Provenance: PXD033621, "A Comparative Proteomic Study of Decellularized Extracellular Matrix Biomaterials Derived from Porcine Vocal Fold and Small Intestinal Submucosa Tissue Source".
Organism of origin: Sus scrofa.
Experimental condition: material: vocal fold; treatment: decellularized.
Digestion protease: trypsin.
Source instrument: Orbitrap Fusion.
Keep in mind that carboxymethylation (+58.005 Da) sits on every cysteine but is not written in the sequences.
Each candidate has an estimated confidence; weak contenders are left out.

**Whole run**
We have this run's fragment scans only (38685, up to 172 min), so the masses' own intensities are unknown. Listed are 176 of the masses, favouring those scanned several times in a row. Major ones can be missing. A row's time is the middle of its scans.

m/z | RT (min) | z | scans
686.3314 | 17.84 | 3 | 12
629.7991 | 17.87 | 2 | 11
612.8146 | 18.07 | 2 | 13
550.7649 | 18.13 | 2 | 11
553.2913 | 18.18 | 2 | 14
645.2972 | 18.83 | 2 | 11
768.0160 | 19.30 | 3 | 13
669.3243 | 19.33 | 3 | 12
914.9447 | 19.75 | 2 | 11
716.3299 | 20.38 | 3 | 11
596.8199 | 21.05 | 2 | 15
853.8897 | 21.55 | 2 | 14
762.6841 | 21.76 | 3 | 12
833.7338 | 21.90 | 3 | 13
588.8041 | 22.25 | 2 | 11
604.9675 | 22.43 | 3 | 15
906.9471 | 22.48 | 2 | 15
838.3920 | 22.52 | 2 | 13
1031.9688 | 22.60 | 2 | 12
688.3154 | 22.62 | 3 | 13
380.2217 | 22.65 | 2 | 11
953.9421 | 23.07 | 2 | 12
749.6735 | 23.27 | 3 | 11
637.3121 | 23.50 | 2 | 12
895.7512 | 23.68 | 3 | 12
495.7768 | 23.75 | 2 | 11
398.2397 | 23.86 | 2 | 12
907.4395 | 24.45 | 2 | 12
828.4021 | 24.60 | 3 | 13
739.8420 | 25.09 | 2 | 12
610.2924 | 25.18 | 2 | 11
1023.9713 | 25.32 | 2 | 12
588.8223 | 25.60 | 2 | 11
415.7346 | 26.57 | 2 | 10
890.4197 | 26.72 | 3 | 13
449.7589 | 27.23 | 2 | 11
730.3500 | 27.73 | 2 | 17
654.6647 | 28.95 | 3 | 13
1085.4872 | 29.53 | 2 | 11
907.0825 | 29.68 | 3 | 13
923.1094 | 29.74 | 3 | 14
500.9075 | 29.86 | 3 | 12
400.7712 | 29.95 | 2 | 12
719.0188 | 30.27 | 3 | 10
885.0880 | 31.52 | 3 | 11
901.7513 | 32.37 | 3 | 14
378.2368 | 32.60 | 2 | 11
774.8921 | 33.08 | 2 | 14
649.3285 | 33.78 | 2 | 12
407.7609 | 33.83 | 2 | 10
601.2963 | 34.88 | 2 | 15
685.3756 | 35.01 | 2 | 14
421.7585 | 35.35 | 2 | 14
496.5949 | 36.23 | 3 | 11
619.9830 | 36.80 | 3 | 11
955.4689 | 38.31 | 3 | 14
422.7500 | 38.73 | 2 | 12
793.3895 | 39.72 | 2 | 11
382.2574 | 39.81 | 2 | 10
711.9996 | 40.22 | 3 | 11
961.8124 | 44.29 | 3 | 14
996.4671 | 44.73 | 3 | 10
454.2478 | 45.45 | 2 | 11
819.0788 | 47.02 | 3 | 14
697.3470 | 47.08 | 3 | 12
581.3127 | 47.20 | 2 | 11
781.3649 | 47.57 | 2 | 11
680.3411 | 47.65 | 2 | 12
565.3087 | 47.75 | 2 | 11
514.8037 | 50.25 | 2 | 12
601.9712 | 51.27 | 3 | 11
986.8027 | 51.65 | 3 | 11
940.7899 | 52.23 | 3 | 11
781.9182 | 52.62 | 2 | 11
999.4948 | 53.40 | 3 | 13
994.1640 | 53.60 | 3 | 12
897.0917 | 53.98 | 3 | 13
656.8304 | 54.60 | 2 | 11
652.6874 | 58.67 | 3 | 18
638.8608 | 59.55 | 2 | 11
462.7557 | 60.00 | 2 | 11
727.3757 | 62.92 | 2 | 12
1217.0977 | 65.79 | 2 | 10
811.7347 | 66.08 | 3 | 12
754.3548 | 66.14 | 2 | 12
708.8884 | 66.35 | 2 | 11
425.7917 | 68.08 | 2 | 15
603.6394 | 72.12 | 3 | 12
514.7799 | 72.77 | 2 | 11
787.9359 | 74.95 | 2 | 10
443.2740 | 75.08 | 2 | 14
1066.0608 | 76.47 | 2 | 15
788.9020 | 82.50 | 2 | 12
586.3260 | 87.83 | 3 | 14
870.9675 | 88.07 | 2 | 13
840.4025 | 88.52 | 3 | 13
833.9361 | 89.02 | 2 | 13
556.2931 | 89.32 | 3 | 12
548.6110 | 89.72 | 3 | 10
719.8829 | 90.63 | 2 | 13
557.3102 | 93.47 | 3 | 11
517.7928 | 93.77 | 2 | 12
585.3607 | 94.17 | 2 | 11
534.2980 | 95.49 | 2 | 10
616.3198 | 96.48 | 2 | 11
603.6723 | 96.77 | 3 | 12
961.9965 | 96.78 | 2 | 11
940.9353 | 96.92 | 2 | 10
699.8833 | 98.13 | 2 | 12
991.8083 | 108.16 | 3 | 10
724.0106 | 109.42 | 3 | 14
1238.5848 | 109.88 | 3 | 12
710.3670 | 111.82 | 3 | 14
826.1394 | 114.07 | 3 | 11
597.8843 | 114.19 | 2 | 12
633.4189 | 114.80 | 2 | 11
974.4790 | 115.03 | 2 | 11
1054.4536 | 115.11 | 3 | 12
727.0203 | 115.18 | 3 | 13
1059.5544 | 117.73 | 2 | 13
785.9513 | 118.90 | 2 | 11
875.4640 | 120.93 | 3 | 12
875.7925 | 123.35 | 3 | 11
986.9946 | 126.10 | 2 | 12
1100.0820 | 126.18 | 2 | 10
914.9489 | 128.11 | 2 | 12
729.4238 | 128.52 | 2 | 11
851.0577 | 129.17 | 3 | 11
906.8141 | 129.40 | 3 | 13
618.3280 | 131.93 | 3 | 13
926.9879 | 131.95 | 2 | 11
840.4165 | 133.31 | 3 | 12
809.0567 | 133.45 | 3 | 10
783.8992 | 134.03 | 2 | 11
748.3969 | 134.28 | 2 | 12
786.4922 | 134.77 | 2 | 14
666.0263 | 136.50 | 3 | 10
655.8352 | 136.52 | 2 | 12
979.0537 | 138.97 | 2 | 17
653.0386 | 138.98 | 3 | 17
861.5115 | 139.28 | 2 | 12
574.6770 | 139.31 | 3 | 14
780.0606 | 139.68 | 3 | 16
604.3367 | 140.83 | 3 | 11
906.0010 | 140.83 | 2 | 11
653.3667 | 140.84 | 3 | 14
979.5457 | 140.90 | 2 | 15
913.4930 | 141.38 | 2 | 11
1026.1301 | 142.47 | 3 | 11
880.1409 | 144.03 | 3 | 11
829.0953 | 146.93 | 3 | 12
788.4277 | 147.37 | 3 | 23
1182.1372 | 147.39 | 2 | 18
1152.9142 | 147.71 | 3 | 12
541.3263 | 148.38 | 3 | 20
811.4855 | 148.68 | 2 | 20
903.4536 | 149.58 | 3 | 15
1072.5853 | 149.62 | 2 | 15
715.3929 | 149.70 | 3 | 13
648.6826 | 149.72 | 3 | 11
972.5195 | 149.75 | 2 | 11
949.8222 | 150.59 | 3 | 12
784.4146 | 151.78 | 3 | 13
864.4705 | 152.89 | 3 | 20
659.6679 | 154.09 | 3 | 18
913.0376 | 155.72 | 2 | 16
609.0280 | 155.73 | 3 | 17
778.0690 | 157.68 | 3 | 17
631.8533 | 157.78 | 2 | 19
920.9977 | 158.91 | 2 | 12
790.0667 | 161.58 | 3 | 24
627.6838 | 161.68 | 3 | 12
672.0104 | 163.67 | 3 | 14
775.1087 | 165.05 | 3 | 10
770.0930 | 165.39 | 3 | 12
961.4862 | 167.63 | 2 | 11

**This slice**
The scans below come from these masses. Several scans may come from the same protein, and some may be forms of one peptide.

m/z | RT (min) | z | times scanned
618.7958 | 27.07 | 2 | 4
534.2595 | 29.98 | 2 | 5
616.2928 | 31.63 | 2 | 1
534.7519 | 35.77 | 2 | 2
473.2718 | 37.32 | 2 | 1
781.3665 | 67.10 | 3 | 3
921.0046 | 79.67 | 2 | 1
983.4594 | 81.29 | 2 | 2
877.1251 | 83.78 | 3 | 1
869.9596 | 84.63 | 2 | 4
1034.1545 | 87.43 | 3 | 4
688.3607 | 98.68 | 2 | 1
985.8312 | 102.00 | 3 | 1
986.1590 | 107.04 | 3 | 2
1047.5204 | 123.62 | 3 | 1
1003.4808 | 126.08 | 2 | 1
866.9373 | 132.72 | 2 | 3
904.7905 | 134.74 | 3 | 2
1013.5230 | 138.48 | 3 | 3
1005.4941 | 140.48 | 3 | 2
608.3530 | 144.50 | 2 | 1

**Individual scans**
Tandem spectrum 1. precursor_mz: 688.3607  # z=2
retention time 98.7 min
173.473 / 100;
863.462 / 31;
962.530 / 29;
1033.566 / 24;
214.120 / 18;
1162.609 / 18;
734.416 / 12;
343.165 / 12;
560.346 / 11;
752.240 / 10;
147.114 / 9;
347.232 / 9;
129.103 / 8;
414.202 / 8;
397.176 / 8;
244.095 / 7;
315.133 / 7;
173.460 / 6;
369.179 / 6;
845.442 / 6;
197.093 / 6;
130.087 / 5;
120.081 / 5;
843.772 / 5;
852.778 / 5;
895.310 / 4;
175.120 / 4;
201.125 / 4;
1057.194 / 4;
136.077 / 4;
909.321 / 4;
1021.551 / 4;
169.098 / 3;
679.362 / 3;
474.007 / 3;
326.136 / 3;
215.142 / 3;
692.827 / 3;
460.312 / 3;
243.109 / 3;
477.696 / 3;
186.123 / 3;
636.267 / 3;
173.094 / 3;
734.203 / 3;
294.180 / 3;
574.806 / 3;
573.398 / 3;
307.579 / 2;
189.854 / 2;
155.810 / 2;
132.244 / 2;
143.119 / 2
Interpreted peaks: {"147.114": "y_1 +K", "347.232": "y_3 +SL", "460.312": "y_4 +L", "573.398": "y_5 +L", "734.416": "y_6 +C", "863.462": "y_7 +E", "962.530": "y_8 +V", "1033.566": "y_9 +A", "1162.609": "y_10 +E", "214.120": "b_2 +VN", "343.165": "b_3 +E", "414.202": "b_4 +A", "129.103": "y_1-H2O", "130.087": "y_1-NH3", "845.442": "y_7-H2O", "197.093": "b_2-NH3", "326.136": "b_3-NH3", "397.176": "b_4-NH3", "186.123": "a_2", "679.362": "precursor-H2O 2+", "201.125": "internal LS", "244.095": "internal NE", "315.133": "internal NEA"}
Best match: VNEAVECLLSLK
Match confidence: almost certain, 99%
From: Bifunctional glutamate/proline--tRNA ligase (EPRS1, A0A8D1MZQ5)

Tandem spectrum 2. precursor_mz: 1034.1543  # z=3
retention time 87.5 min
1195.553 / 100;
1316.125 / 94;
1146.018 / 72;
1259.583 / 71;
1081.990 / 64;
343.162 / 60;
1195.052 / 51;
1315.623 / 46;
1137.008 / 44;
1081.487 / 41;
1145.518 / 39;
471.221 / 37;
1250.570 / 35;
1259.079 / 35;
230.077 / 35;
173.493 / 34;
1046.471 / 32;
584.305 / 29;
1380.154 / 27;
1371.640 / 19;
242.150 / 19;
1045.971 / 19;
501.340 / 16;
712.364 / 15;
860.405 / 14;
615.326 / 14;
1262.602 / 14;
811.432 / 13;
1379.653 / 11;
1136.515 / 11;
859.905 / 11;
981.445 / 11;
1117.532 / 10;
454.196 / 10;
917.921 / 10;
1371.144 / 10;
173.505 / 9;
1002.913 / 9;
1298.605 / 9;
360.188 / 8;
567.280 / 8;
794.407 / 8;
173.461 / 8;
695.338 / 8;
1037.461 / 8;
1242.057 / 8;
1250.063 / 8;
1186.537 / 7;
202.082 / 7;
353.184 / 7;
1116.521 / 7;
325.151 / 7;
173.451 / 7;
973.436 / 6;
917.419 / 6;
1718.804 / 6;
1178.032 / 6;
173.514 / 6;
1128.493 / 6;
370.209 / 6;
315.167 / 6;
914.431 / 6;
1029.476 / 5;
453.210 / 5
Interpreted peaks: {"501.340": "y_4", "1262.602": "y_10", "1718.804": "y_14", "859.905": "y_14 2+", "917.419": "y_15 2+ +D", "981.445": "y_16 2+ +Q", "1045.971": "y_17 2+ +E", "1081.487": "y_18 2+ +A", "1145.518": "y_19 2+ +Q", "1195.052": "y_20 2+ +V", "1259.079": "y_21 2+ +Q", "1315.623": "y_22 2+ +L", "1379.653": "y_23 2+ +Q", "230.077": "b_2 +ND", "343.162": "b_3 +L", "471.221": "b_4 +Q", "584.305": "b_5 +L", "712.364": "b_6 +Q", "811.432": "b_7 +V", "1037.461": "y_17-NH3 2+", "1136.515": "y_19-H2O 2+", "1137.008": "y_19-NH3 2+", "1186.537": "y_20-NH3 2+", "1250.570": "y_21-NH3 2+", "1371.144": "y_23-NH3 2+", "325.151": "b_3-H2O", "453.210": "b_4-H2O", "454.196": "b_4-NH3", "567.280": "b_5-NH3", "695.338": "b_6-NH3", "794.407": "b_7-NH3", "202.082": "a_2", "315.167": "a_3", "242.150": "internal LQ", "370.209": "internal QLQ", "860.405": "y_14 2+ M+1", "917.921": "y_15 2+ M+1", "1046.471": "y_17 2+ M+1", "1081.990": "y_18 2+ M+1", "1146.018": "y_19 2+ M+1", "1195.553": "y_20 2+ M+1", "1259.583": "y_21 2+ M+1", "1316.125": "y_22 2+ M+1", "1371.640": "y_23-NH3 2+ M+1", "1380.154": "y_23 2+ M+1"}
Best match: NDLQLQVQAEQDNLNDAEERCDQLIK
Match confidence: almost certain, 99%
From: Myosin-6 (LOC100736765, A0A8D1Y1Z4)

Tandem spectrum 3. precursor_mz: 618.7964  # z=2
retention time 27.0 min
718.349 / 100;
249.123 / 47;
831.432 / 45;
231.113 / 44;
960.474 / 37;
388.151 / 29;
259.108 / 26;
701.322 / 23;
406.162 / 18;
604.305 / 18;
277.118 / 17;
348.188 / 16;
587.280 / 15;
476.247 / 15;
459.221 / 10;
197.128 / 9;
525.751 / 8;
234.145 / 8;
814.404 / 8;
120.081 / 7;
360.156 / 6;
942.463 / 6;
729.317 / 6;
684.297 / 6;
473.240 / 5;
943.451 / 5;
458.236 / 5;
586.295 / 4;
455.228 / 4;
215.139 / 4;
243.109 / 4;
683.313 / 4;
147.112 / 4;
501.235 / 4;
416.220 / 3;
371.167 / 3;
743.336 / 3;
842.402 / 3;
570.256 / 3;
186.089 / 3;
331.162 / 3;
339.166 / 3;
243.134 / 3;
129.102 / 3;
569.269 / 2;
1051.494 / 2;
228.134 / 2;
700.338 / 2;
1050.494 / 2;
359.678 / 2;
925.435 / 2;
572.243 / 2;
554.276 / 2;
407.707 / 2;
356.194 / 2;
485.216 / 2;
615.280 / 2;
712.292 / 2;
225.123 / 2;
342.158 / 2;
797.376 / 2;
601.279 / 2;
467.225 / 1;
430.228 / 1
Interpreted peaks: {"147.112": "y_1 +K", "234.145": "y_2 +S", "348.188": "y_3 +N", "476.247": "y_4 +Q", "604.305": "y_5 +Q", "718.349": "y_6 +N", "359.678": "y_6 2+", "831.432": "y_7 +I", "416.220": "y_7 2+", "960.474": "y_8 +E", "554.276": "y_9 2+ +F", "277.118": "b_2 +EF", "406.162": "b_3 +E", "129.102": "y_1-H2O", "331.162": "y_3-NH3", "458.236": "y_4-H2O", "459.221": "y_4-NH3", "586.295": "y_5-H2O", "587.280": "y_5-NH3", "700.338": "y_6-H2O", "701.322": "y_6-NH3", "814.404": "y_7-NH3", "407.707": "y_7-NH3 2+", "942.463": "y_8-H2O", "943.451": "y_8-NH3", "259.108": "b_2-H2O", "388.151": "b_3-H2O", "501.235": "b_4-H2O", "615.280": "b_5-H2O", "743.336": "b_6-H2O", "249.123": "a_2", "215.139": "internal EI-CO", "225.123": "internal EI-H2O", "228.134": "internal IN", "243.109": "internal NQ", "243.134": "internal EI", "356.194": "internal INQ", "371.167": "internal NQQ", "120.081": "imm(F)"}
Best match: EFEINQQNSK
Match confidence: almost certain, 99%
From: Myosin-6 (LOC100736765, A0A8D1Y1Z4)

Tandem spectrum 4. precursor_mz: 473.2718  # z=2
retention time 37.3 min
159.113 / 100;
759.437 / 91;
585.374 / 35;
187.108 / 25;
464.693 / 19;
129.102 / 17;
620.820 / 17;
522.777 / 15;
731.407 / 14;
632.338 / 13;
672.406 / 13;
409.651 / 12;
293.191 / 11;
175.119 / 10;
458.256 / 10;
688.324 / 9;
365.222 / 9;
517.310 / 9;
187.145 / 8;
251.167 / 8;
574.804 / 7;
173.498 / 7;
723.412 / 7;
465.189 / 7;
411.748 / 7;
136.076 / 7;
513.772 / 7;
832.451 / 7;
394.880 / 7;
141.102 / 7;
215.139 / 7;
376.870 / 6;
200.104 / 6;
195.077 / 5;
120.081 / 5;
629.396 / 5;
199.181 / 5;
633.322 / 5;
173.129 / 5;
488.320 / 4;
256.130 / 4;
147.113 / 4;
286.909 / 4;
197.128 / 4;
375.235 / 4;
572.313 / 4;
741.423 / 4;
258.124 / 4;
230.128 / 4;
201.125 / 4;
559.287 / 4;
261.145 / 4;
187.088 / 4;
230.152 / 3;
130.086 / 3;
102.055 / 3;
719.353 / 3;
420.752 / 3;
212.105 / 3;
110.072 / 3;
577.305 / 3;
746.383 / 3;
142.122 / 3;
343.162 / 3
Interpreted peaks: {"175.119": "y_1 +R", "375.235": "y_3 +LS", "488.320": "y_4 +L", "585.374": "y_5 +P", "293.191": "y_5 2+", "672.406": "y_6 +S", "759.437": "y_7 +S", "187.108": "b_2 +SV", "741.423": "y_7-H2O", "420.752": "y_8-H2O 2+", "256.130": "b_3-H2O", "343.162": "b_4-H2O", "159.113": "a_2", "173.129": "internal LS-CO", "201.125": "internal LS"}
Best match: SVSSPLLSR
Match confidence: almost certain, 99%
From: Epidermal growth factor receptor kinase substrate 8-like protein 2 (EPS8L2, A0A5G2QJE4)

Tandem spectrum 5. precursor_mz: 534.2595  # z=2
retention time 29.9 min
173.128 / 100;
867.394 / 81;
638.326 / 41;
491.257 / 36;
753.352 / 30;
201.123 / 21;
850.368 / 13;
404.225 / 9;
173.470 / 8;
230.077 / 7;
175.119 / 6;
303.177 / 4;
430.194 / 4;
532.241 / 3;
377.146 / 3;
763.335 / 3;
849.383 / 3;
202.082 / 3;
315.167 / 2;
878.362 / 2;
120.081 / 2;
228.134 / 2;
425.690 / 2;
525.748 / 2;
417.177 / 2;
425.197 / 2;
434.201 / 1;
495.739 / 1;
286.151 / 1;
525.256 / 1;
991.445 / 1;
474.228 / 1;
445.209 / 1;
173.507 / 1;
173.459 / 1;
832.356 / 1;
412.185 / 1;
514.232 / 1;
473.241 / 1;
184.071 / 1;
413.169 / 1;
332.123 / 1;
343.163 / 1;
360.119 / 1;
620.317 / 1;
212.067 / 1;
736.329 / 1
Interpreted peaks: {"175.119": "y_1 +R", "303.177": "y_2 +Q", "404.225": "y_3 +T", "491.257": "y_4 +S", "638.326": "y_5 +F", "753.352": "y_6 +D", "867.394": "y_7 +N", "434.201": "y_7 2+", "201.123": "b_2 +SL", "315.167": "b_3 +N", "430.194": "b_4 +D", "286.151": "y_2-NH3", "474.228": "y_4-NH3", "620.317": "y_5-H2O", "736.329": "y_6-NH3", "849.383": "y_7-H2O", "850.368": "y_7-NH3", "425.197": "y_7-H2O 2+", "425.690": "y_7-NH3 2+", "412.185": "b_4-H2O", "413.169": "b_4-NH3", "173.128": "a_2", "525.256": "precursor-H2O 2+", "525.748": "precursor-NH3 2+", "202.082": "internal ND-CO", "228.134": "internal LN", "230.077": "internal ND", "343.163": "internal LND", "377.146": "internal NDF", "120.081": "imm(F)"}
Best match: SLNDFSTQR
Match confidence: almost certain, 99%
From: Myosin-6 (LOC100736765, A0A8D1Y1Z4)

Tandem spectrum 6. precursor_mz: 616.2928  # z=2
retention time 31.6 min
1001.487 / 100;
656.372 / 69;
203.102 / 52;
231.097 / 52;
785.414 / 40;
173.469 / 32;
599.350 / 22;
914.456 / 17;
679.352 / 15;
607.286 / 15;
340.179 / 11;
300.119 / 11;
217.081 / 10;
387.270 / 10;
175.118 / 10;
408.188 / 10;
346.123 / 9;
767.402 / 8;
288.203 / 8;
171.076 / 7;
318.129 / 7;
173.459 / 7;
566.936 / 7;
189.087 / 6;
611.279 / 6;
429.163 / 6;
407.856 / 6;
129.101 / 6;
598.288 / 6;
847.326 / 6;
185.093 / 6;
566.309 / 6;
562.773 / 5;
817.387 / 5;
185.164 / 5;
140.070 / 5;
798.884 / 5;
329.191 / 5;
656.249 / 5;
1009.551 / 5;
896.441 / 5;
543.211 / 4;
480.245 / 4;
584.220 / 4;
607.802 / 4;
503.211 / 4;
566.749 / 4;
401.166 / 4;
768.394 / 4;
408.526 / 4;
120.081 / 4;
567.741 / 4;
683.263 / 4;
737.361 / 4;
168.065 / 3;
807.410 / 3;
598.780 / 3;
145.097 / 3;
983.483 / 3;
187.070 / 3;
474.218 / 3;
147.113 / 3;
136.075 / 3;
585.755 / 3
Interpreted peaks: {"175.118": "y_1 +R", "288.203": "y_2 +L", "387.270": "y_3 +V", "599.350": "y_5 +PD", "656.372": "y_6 +G", "785.414": "y_7 +E", "914.456": "y_8 +E", "1001.487": "y_9 +S", "231.097": "b_2 +TE", "318.129": "b_3 +S", "767.402": "y_7-H2O", "768.394": "y_7-NH3", "896.441": "y_8-H2O", "983.483": "y_9-H2O", "300.119": "b_3-H2O", "429.163": "b_4-H2O", "203.102": "a_2", "607.286": "precursor-H2O 2+", "187.070": "internal EG", "189.087": "internal ES-CO", "217.081": "internal ES", "346.123": "internal ESE"}
Best match: TESEEGPDVLR
Match confidence: almost certain, 99%
From: Protein transport protein SEC23 (SEC23B, F1SBH2)

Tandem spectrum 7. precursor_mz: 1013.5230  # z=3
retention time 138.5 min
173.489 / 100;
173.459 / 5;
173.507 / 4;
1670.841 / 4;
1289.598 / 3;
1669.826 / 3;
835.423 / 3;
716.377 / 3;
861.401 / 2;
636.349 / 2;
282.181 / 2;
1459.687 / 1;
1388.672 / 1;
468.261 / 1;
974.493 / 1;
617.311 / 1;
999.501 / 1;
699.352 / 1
Interpreted peaks: {"861.401": "y_7", "974.493": "y_8 +I", "1289.598": "y_11 +SNN", "1388.672": "y_12 +V", "1459.687": "y_13 +A", "1669.826": "y_15 +PI", "835.423": "y_15 2+", "617.311": "b_6", "716.377": "b_7 +V", "999.501": "b_9 +PW", "699.352": "b_7-NH3", "1670.841": "y_15 M+1"}
Best match: AAAQFQVPWLASVPIAVSNNIDEEELAR
Match confidence: highly likely, 90%
From: Nicotinate phosphoribosyltransferase (A0A480KYX1)

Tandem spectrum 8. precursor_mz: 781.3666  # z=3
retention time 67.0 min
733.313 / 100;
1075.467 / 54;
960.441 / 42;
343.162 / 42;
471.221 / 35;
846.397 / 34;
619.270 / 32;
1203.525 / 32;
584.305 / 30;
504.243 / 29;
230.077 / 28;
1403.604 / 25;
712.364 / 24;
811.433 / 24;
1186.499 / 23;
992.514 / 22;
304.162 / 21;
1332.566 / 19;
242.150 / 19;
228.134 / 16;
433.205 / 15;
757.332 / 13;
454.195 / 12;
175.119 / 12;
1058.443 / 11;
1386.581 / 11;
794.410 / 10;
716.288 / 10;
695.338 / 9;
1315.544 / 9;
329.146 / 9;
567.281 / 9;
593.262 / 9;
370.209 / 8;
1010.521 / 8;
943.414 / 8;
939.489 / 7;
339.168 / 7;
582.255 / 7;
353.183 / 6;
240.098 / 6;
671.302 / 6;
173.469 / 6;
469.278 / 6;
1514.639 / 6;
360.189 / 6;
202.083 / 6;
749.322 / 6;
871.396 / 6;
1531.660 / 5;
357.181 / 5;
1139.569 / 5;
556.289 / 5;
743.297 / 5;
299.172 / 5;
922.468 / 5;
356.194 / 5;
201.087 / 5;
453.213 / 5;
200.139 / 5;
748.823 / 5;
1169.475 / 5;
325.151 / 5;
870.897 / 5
Compared with scan 2, this peptide measures about 758.36 Da lighter. The peaks in common include scan 2's b_2, b_3, b_4, b_5, b_6 and b_7. Shifted by that mass: that scan's y_10 to 504.243 (y_4 here), y_14 to 960.441 (y_8 here).
Interpreted peaks: {"175.119": "y_1 +R", "304.162": "y_2 +E", "433.205": "y_3 +E", "504.243": "y_4 +A", "619.270": "y_5 +D", "733.313": "y_6 +N", "846.397": "y_7 +L", "960.441": "y_8 +N", "1075.467": "y_9 +D", "1203.525": "y_10 +Q", "1332.566": "y_11 +E", "1403.604": "y_12 +A", "1531.660": "y_13 +Q", "230.077": "b_2 +ND", "343.162": "b_3 +L", "471.221": "b_4 +Q", "584.305": "b_5 +L", "712.364": "b_6 +Q", "811.433": "b_7 +V", "939.489": "b_8 +Q", "1010.521": "b_9 +A", "1139.569": "b_10 +E", "716.288": "y_6-NH3", "943.414": "y_8-NH3", "1058.443": "y_9-NH3", "1186.499": "y_10-NH3", "593.262": "y_10-H2O 2+", "1315.544": "y_11-NH3", "1386.581": "y_12-NH3", "1514.639": "y_13-NH3", "757.332": "y_13-H2O 2+", "870.897": "y_15-H2O 2+", "325.151": "b_3-H2O", "453.213": "b_4-H2O", "454.195": "b_4-NH3", "567.281": "b_5-NH3", "695.338": "b_6-NH3", "794.410": "b_7-NH3", "922.468": "b_8-NH3", "992.514": "b_9-H2O", "202.083": "a_2", "200.139": "internal QV-CO", "201.087": "internal AE", "228.134": "internal QV", "242.150": "internal LQ", "299.172": "internal VQA", "329.146": "internal QAE", "356.194": "internal QVQ", "370.209": "internal QLQ", "469.278": "internal QLQV", "871.396": "y_15-H2O 2+ M+1"}
Best match: NDLQLQVQAEQDNLNDAEER
Match confidence: almost certain, 99%
From: Myosin-6 (LOC100736765, A0A8D1Y1Z4)

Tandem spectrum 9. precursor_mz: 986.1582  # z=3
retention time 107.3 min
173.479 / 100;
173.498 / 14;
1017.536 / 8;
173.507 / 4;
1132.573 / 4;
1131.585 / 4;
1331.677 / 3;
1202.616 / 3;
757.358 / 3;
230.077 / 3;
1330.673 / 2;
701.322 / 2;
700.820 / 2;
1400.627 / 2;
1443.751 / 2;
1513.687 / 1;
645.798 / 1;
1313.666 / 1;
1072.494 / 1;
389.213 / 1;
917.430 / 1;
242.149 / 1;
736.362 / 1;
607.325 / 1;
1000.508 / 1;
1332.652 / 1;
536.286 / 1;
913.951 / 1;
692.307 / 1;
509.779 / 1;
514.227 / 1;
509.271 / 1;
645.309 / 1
Interpreted peaks: {"389.213": "y_4", "536.286": "y_5 +F", "607.325": "y_6 +A", "736.362": "y_7 +E", "1017.536": "y_10 +PAL", "509.271": "y_10 2+", "1131.585": "y_11 +N", "1202.616": "y_12 +A", "1330.673": "y_13 +Q", "1443.751": "y_14 +I", "230.077": "b_2 +DN", "514.227": "b_5 +VNA", "757.358": "b_7 +N[+0.9840]K", "1400.627": "b_13", "700.820": "b_13 2+", "1513.687": "b_14 +I", "1000.508": "y_10-NH3", "1313.666": "y_13-NH3", "692.307": "b_13-NH3 2+", "701.322": "b_13 2+ M+1"}
Best match: DNVNAN[+0.9840]KGTLEDQIIQANPALEAFGNAK
Match confidence: less likely, 35%
Close rivals: DNVNANKGTLEDQ[+0.9840]IIQANPALEAFGNAK - less likely, 25%; something unlisted - about even, 40%
From: Myosin-6 (LOC100736765, A0A8D1Y1Z4), if the peptide is right

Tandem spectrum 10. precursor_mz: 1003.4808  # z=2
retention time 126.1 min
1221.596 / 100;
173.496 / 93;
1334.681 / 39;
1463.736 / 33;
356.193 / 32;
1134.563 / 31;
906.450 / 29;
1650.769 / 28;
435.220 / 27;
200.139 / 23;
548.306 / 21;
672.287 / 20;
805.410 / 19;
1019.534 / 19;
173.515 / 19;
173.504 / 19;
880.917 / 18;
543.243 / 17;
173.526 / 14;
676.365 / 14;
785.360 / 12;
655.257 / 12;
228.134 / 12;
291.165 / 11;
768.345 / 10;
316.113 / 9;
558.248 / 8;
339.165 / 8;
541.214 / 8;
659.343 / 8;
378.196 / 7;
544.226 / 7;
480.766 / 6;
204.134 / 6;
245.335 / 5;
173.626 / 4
Interpreted peaks: none made
Best match: none found

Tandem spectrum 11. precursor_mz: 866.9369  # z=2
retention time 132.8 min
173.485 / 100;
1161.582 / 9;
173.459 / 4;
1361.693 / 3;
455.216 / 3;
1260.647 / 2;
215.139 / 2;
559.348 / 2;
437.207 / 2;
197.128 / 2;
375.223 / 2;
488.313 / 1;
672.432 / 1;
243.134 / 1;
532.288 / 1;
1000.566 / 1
Interpreted peaks: {"375.223": "y_3 +LDK", "488.313": "y_4 +L", "559.348": "y_5 +A", "672.432": "y_6 +L", "1000.566": "y_9 +NDV", "1161.582": "y_10 +C", "1260.647": "y_11 +V", "1361.693": "y_12 +T", "243.134": "b_2 +EL", "455.216": "b_4-H2O", "215.139": "a_2"}
Best match: ELETVCNDVLALLDK
Match confidence: almost certain, 99%
From: Tyrosine 3-monooxygenase/tryptophan 5-monooxygenase activation protein eta (YWHAH, A0A4X1V4V6)

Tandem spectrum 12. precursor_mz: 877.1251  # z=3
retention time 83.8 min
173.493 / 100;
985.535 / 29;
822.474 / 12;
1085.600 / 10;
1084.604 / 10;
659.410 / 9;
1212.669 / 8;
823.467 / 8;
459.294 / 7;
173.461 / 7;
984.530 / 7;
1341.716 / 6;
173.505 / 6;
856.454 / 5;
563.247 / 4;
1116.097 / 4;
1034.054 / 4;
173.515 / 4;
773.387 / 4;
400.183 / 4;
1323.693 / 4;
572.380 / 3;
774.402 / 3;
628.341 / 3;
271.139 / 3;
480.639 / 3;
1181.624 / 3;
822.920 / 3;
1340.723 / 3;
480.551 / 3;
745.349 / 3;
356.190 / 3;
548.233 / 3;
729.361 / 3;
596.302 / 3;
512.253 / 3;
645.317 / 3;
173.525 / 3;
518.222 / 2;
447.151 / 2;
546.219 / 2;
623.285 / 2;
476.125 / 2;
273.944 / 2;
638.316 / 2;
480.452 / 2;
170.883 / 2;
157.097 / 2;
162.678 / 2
Interpreted peaks: {"459.294": "y_5", "572.380": "y_6 +I", "659.410": "y_7 +S", "822.474": "y_8 +Y", "985.535": "y_9 +Y", "1084.604": "y_10 +V", "1212.669": "y_11 +Q", "1340.723": "y_12 +Q", "984.530": "y_18 2+", "1034.054": "y_19 2+ +V", "157.097": "b_2 +VG", "271.139": "b_3 +N", "400.183": "b_4 +E", "563.247": "b_5 +Y", "773.387": "b_14 2+", "822.920": "b_15 2+ +V", "1323.693": "y_12-NH3", "546.219": "b_5-NH3", "745.349": "b_7-H2O", "356.190": "internal VQQ", "1085.600": "y_10 M+1"}
Best match: VGNEYVTKGQNVQQVYYSIGALAK
Match confidence: almost certain, 99%
From: Myosin-6 (LOC100736765, A0A8D1Y1Z4)

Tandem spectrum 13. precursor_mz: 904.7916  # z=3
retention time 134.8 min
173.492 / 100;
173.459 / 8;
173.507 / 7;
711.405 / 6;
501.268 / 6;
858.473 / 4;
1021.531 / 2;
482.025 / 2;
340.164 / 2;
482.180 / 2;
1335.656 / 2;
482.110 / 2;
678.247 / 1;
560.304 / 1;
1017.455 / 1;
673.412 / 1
Interpreted peaks: none made
Best match: no reliable match

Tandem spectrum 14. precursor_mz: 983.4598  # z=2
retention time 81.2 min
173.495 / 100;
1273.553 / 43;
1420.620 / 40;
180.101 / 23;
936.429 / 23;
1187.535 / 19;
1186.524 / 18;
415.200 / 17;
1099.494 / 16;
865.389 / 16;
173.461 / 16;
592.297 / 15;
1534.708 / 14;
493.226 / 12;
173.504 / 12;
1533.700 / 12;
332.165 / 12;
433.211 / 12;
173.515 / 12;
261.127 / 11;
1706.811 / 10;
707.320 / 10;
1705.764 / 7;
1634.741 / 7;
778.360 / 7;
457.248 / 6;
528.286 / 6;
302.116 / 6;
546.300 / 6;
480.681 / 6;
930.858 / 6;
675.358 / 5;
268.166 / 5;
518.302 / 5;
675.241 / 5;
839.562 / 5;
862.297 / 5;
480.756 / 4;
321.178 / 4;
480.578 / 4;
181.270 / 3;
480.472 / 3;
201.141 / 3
Interpreted peaks: {"321.178": "y_3 +SSK", "493.226": "y_5 +GD", "592.297": "y_6 +V", "707.320": "y_7 +D", "778.360": "y_8 +A", "865.389": "y_9 +S", "936.429": "y_10 +A", "1099.494": "y_11 +Y", "1186.524": "y_12 +S", "1273.553": "y_13 +S", "1420.620": "y_14 +F", "1533.700": "y_15 +L", "1634.741": "y_16 +T", "261.127": "b_2 +LM[+15.9949]", "332.165": "b_3 +A", "433.211": "b_4 +T", "546.300": "b_5 +L", "268.166": "b_3-CH4SO", "415.200": "b_4-H2O", "528.286": "b_5-H2O", "675.358": "b_6-H2O", "518.302": "a_5", "1187.535": "y_12 M+1", "1534.708": "y_15 M+1"}
Best match: LM[+15.9949]ATLFSSYASADVGDSSK
Match confidence: almost certain, 99%
From: Myosin-6 (LOC100736765, A0A8D1Y1Z4)

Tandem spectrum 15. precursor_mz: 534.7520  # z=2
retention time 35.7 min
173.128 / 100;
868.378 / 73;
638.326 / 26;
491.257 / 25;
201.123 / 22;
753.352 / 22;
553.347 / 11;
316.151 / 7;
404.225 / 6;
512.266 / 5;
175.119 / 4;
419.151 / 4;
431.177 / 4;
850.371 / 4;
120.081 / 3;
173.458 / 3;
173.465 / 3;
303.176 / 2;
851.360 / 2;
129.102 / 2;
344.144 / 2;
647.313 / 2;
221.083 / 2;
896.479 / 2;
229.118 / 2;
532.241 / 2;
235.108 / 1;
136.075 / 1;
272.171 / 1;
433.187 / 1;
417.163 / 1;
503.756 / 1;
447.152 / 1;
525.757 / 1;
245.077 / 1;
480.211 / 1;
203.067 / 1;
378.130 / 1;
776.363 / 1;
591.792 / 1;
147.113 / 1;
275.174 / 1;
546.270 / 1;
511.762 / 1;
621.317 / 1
Compared with scan 5, the neutral mass is about 0.98 Da heavier. Shared peaks include that scan's b_2, y_1, y_2, y_3, y_4, y_5 and y_6. Shifted by that mass: that scan's b_3 to 316.151, b_4 to 431.177, y_7 to 868.378.
Interpreted peaks: {"175.119": "y_1 +R", "303.176": "y_2 +Q", "404.225": "y_3 +T", "491.257": "y_4 +S", "638.326": "y_5 +F", "753.352": "y_6 +D", "868.378": "y_7 +N[+0.9840]", "201.123": "b_2 +SL", "316.151": "b_3 +N[+0.9840]", "431.177": "b_4 +D", "850.371": "y_7-H2O", "851.360": "y_7-NH3", "173.128": "a_2", "229.118": "internal LN[+0.9840]", "235.108": "internal FS", "344.144": "internal LN[+0.9840]D", "378.130": "internal N[+0.9840]DF", "120.081": "imm(F)"}
Best match: SLN[+0.9840]DFSTQR
Match confidence: almost certain, 99%
From: Myosin-6 (LOC100736765, A0A8D1Y1Z4)

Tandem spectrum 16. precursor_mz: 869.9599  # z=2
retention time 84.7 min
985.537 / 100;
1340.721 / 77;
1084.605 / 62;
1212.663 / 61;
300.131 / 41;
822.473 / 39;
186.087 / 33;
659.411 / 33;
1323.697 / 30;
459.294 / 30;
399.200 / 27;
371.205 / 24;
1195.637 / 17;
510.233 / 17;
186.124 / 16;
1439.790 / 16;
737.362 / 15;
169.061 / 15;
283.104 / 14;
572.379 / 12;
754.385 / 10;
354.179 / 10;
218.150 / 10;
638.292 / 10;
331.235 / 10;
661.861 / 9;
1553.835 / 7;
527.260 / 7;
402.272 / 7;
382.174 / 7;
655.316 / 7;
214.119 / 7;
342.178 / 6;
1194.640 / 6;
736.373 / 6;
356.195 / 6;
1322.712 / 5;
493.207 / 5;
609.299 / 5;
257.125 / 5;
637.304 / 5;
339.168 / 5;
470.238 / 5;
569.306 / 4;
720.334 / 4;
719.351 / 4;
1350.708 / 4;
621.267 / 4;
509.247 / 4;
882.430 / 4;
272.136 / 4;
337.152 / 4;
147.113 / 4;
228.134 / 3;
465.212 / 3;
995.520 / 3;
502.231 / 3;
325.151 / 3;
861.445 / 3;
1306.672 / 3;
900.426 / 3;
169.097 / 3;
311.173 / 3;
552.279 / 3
Compared with scan 12, this peptide measures about 890.45 Da lighter. Recurring here: that scan's y_5, y_6, y_7, y_8, y_9, y_10, y_11 and y_12.
Interpreted peaks: {"147.113": "y_1 +K", "218.150": "y_2 +A", "331.235": "y_3 +L", "402.272": "y_4 +A", "459.294": "y_5 +G", "572.379": "y_6 +I", "659.411": "y_7 +S", "822.473": "y_8 +Y", "985.537": "y_9 +Y", "1084.605": "y_10 +V", "1212.663": "y_11 +Q", "1340.721": "y_12 +Q", "1439.790": "y_13 +V", "1553.835": "y_14 +N", "186.087": "b_2 +GQ", "300.131": "b_3 +N", "399.200": "b_4 +V", "527.260": "b_5 +Q", "655.316": "b_6 +Q", "754.385": "b_7 +V", "1195.637": "y_11-NH3", "1322.712": "y_12-H2O", "1323.697": "y_12-NH3", "661.861": "y_12-H2O 2+", "169.061": "b_2-NH3", "283.104": "b_3-NH3", "382.174": "b_4-NH3", "509.247": "b_5-H2O", "510.233": "b_5-NH3", "637.304": "b_6-H2O", "638.292": "b_6-NH3", "736.373": "b_7-H2O", "737.362": "b_7-NH3", "900.426": "b_8-NH3", "272.136": "a_3", "371.205": "a_4", "861.445": "precursor-NH3 2+", "186.124": "internal NV-CO", "214.119": "internal NV", "228.134": "internal VQ", "257.125": "internal QQ", "342.178": "internal QNV", "356.195": "internal VQQ", "470.238": "internal QNVQ"}
Best match: GQNVQQVYYSIGALAK
Match confidence: almost certain, 99%
From: Myosin-6 (LOC100736765, A0A8D1Y1Z4)

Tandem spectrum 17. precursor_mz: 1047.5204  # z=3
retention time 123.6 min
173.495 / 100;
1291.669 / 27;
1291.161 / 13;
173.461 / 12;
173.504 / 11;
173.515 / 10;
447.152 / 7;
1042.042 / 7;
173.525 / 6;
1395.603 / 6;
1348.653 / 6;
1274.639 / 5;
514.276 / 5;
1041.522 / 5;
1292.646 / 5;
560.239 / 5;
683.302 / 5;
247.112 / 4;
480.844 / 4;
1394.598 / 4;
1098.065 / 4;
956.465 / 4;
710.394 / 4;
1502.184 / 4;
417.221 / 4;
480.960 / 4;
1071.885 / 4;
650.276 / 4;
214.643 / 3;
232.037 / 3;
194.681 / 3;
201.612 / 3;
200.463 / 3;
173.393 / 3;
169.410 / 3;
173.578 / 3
Interpreted peaks: {"417.221": "y_4", "514.276": "y_5 +P", "710.394": "y_7 +PV", "1274.639": "y_12", "956.465": "y_17 2+", "1041.522": "y_19 2+ +GI", "1098.065": "y_20 2+ +L", "1291.161": "y_24 2+", "1348.653": "y_25 2+ +D", "560.239": "b_5", "247.112": "a_2", "1291.669": "y_24 2+ M+1"}
Best match: ICGLDPTSTLGIYFEVVNQHNAPVPQGGR
Match confidence: highly likely, 90%
From: Protein transport protein SEC23 (SEC23B, F1SBH2)

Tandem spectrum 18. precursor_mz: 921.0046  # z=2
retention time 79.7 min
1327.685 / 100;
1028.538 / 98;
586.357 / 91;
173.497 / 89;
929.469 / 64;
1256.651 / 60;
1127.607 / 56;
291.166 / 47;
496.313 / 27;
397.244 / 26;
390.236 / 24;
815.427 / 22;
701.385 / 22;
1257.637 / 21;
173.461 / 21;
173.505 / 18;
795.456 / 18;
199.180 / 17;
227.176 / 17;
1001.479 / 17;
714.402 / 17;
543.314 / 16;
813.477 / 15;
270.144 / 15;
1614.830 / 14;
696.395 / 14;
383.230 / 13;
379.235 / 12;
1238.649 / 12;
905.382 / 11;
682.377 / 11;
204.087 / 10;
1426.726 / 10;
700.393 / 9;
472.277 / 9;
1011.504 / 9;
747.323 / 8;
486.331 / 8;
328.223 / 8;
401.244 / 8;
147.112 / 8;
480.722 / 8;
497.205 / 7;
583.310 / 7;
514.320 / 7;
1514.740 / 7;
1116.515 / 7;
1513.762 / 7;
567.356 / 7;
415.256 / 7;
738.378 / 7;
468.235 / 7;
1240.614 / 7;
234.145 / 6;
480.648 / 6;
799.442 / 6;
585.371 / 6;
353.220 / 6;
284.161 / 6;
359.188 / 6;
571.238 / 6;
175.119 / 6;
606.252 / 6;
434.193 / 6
Interpreted peaks: {"147.112": "y_1 +K", "234.145": "y_2 +S", "291.166": "y_3 +G", "390.236": "y_4 +V", "586.357": "y_6 +PV", "701.385": "y_7 +D", "815.427": "y_8 +N", "929.469": "y_9 +N", "1028.538": "y_10 +V", "1127.607": "y_11 +V", "1256.651": "y_12 +E", "1327.685": "y_13 +A", "1614.830": "y_16 +TSV", "227.176": "b_2 +LI", "328.223": "b_3 +T", "415.256": "b_4 +S", "514.320": "b_5 +V", "714.402": "b_7 +AE", "813.477": "b_8 +V", "472.277": "y_5-NH3", "1011.504": "y_10-NH3", "397.244": "b_4-H2O", "496.313": "b_5-H2O", "567.356": "b_6-H2O", "696.395": "b_7-H2O", "795.456": "b_8-H2O", "199.180": "a_2", "486.331": "a_5", "353.220": "internal PVVG"}
Best match: LITSVAEVVNNDPVVGSK
Match confidence: almost certain, 99%
From: Alpha-1,4 glucan phosphorylase (A0A4X1SEW9)

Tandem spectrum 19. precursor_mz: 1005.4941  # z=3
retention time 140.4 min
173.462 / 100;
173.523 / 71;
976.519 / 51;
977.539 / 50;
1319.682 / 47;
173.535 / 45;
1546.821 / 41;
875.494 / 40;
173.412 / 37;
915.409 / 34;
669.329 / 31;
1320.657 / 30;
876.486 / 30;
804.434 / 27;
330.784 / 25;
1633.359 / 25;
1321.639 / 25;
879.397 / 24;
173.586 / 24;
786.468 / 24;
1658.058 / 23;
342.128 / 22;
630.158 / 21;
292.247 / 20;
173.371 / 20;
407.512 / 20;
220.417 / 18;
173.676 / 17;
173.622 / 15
Interpreted peaks: {"804.434": "y_7", "875.494": "y_8 +A", "976.519": "y_9 +T", "1319.682": "y_12 +DDL", "1546.821": "y_14 +NL", "915.409": "b_9", "1320.657": "y_24-H2O 2+"}
Best match: EAVGNDESLPEDVLNLDDLTADTLTNLK
Match confidence: about even, 60%
Close rivals: something unlisted - about even, 40%
From: Serine--tRNA ligase, cytoplasmic (SARS1, A0A287BJI6), if the peptide is right

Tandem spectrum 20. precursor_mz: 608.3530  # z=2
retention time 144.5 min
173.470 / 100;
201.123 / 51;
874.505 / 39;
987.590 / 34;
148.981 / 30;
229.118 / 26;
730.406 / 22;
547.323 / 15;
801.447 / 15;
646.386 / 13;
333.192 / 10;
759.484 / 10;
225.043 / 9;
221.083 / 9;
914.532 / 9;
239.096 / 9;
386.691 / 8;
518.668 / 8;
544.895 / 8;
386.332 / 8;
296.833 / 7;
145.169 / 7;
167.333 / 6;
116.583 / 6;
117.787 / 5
Interpreted peaks: {"333.192": "y_2 +WK", "547.323": "y_4 +TL", "646.386": "y_5 +V", "759.484": "y_6 +L", "874.505": "y_7 +D", "987.590": "y_8 +I", "229.118": "b_2 +DL", "201.123": "a_2"}
Best match: DLIDLVTLWK
Match confidence: almost certain, 99%
From: F-box protein 6 (FBXO6, A0A8D1R6M5)

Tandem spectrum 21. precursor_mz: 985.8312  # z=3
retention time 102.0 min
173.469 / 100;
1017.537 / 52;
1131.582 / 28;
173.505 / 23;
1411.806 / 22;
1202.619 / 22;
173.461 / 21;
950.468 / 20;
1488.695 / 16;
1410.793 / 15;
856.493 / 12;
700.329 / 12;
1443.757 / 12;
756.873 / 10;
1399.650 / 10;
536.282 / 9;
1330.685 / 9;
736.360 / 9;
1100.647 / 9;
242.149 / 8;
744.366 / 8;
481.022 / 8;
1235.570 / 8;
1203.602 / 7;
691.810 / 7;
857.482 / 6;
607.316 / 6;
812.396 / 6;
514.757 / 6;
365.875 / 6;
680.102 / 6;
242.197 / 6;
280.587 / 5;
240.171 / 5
Interpreted peaks: {"536.282": "y_5", "607.316": "y_6 +A", "736.360": "y_7 +E", "1017.537": "y_10 +PAL", "1131.582": "y_11 +N", "1202.619": "y_12 +A", "1330.685": "y_13 +Q", "1443.757": "y_14 +I", "1399.650": "b_13", "700.329": "b_13 2+", "756.873": "b_14 2+ +I", "691.810": "b_13-NH3 2+"}
Best match: DNVNANKGTLEDQIIQANPALEAFGNAK
Match confidence: highly likely, 90%
From: Myosin-6 (LOC100736765, A0A8D1Y1Z4)

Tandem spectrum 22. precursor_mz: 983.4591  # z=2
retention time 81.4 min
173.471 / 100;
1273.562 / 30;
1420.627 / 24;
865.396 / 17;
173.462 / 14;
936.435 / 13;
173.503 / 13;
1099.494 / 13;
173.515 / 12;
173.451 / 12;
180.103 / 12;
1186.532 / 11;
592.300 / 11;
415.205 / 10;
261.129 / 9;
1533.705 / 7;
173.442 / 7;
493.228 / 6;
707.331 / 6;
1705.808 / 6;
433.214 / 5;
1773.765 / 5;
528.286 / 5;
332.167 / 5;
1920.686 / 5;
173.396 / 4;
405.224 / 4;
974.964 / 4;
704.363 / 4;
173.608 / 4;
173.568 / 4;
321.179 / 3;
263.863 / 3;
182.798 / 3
The same precursor as scan 14 and at about the same time. Recurring here: that scan's y_7, y_9, y_10, y_11, y_12, y_13, y_14 and y_15.
Interpreted peaks: {"321.179": "y_3 +SSK", "493.228": "y_5 +GD", "592.300": "y_6 +V", "707.331": "y_7 +D", "865.396": "y_9 +SA", "936.435": "y_10 +A", "1099.494": "y_11 +Y", "1186.532": "y_12 +S", "1273.562": "y_13 +S", "1420.627": "y_14 +F", "1533.705": "y_15 +L", "1705.808": "y_17 +AT", "261.129": "b_2 +LM[+15.9949]", "332.167": "b_3 +A", "433.214": "b_4 +T", "415.205": "b_4-H2O", "528.286": "b_5-H2O", "974.964": "precursor-NH3 2+"}
Best match: LM[+15.9949]ATLFSSYASADVGDSSK
Match confidence: almost certain, 99%
From: Myosin-6 (LOC100736765, A0A8D1Y1Z4)

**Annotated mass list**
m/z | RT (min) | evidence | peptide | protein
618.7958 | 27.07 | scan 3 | EFEINQQNSK | Myosin-6 (A0A8D1Y1Z4)
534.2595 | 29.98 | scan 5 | SLNDFSTQR | Myosin-6 (A0A8D1Y1Z4)
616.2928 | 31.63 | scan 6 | TESEEGPDVLR | SEC23B
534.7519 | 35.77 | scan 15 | SLN[+0.9840]DFSTQR | Myosin-6 (A0A8D1Y1Z4)
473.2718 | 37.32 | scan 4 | SVSSPLLSR | EPS8L2
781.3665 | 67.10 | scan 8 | NDLQLQVQAEQDNLNDAEER | Myosin-6 (A0A8D1Y1Z4)
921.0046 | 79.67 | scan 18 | LITSVAEVVNNDPVVGSK | Alpha-1,4 glucan phosphorylase (A0A4X1SEW9)
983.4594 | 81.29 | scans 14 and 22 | LM[+15.9949]ATLFSSYASADVGDSSK | Myosin-6 (A0A8D1Y1Z4)
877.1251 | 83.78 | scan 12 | VGNEYVTKGQNVQQVYYSIGALAK | Myosin-6 (A0A8D1Y1Z4)
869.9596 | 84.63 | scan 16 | GQNVQQVYYSIGALAK | Myosin-6 (A0A8D1Y1Z4)
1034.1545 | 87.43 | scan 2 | NDLQLQVQAEQDNLNDAEERCDQLIK | Myosin-6 (A0A8D1Y1Z4)
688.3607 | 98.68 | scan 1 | VNEAVECLLSLK | EPRS1
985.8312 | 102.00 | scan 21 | DNVNANKGTLEDQIIQANPALEAFGNAK | Myosin-6 (A0A8D1Y1Z4)
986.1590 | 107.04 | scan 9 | DNVNAN[+0.9840]KGTLEDQIIQANPALEAFGNAK (only a guess) | Myosin-6 (A0A8D1Y1Z4), if the peptide is right
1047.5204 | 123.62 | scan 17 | ICGLDPTSTLGIYFEVVNQHNAPVPQGGR | SEC23B
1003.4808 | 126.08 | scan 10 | unlabelled | -
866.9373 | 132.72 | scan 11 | ELETVCNDVLALLDK | YWHAH
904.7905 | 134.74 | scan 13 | unlabelled | -
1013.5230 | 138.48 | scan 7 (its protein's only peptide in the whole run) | AAAQFQVPWLASVPIAVSNNIDEEELAR | Nicotinate phosphoribosyltransferase (A0A480KYX1) (rests on one peptide)
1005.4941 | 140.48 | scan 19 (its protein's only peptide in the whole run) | EAVGNDESLPEDVLNLDDLTADTLTNLK (uncertain) | SARS1, if the peptide is right (rests on one peptide)
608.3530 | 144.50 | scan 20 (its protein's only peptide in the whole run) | DLIDLVTLWK | FBXO6 (rests on one peptide)

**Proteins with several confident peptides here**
- Scans 2, 3, 5, 8, 12, 14, 15, 16, 21 and 22: 8 peptides of Myosin-6 (LOC100736765, A0A8D1Y1Z4). These scans cover residues 208-235, 407-430, 617-635, 887-912, 1086-1095 and 1271-1279 of its 1998 residues. Scan 9 may belong here too.
- Scans 6 and 17: 2 peptides of Protein transport protein SEC23 (SEC23B, F1SBH2). These scans cover residues 450-478 and 536-546 of its 767 residues.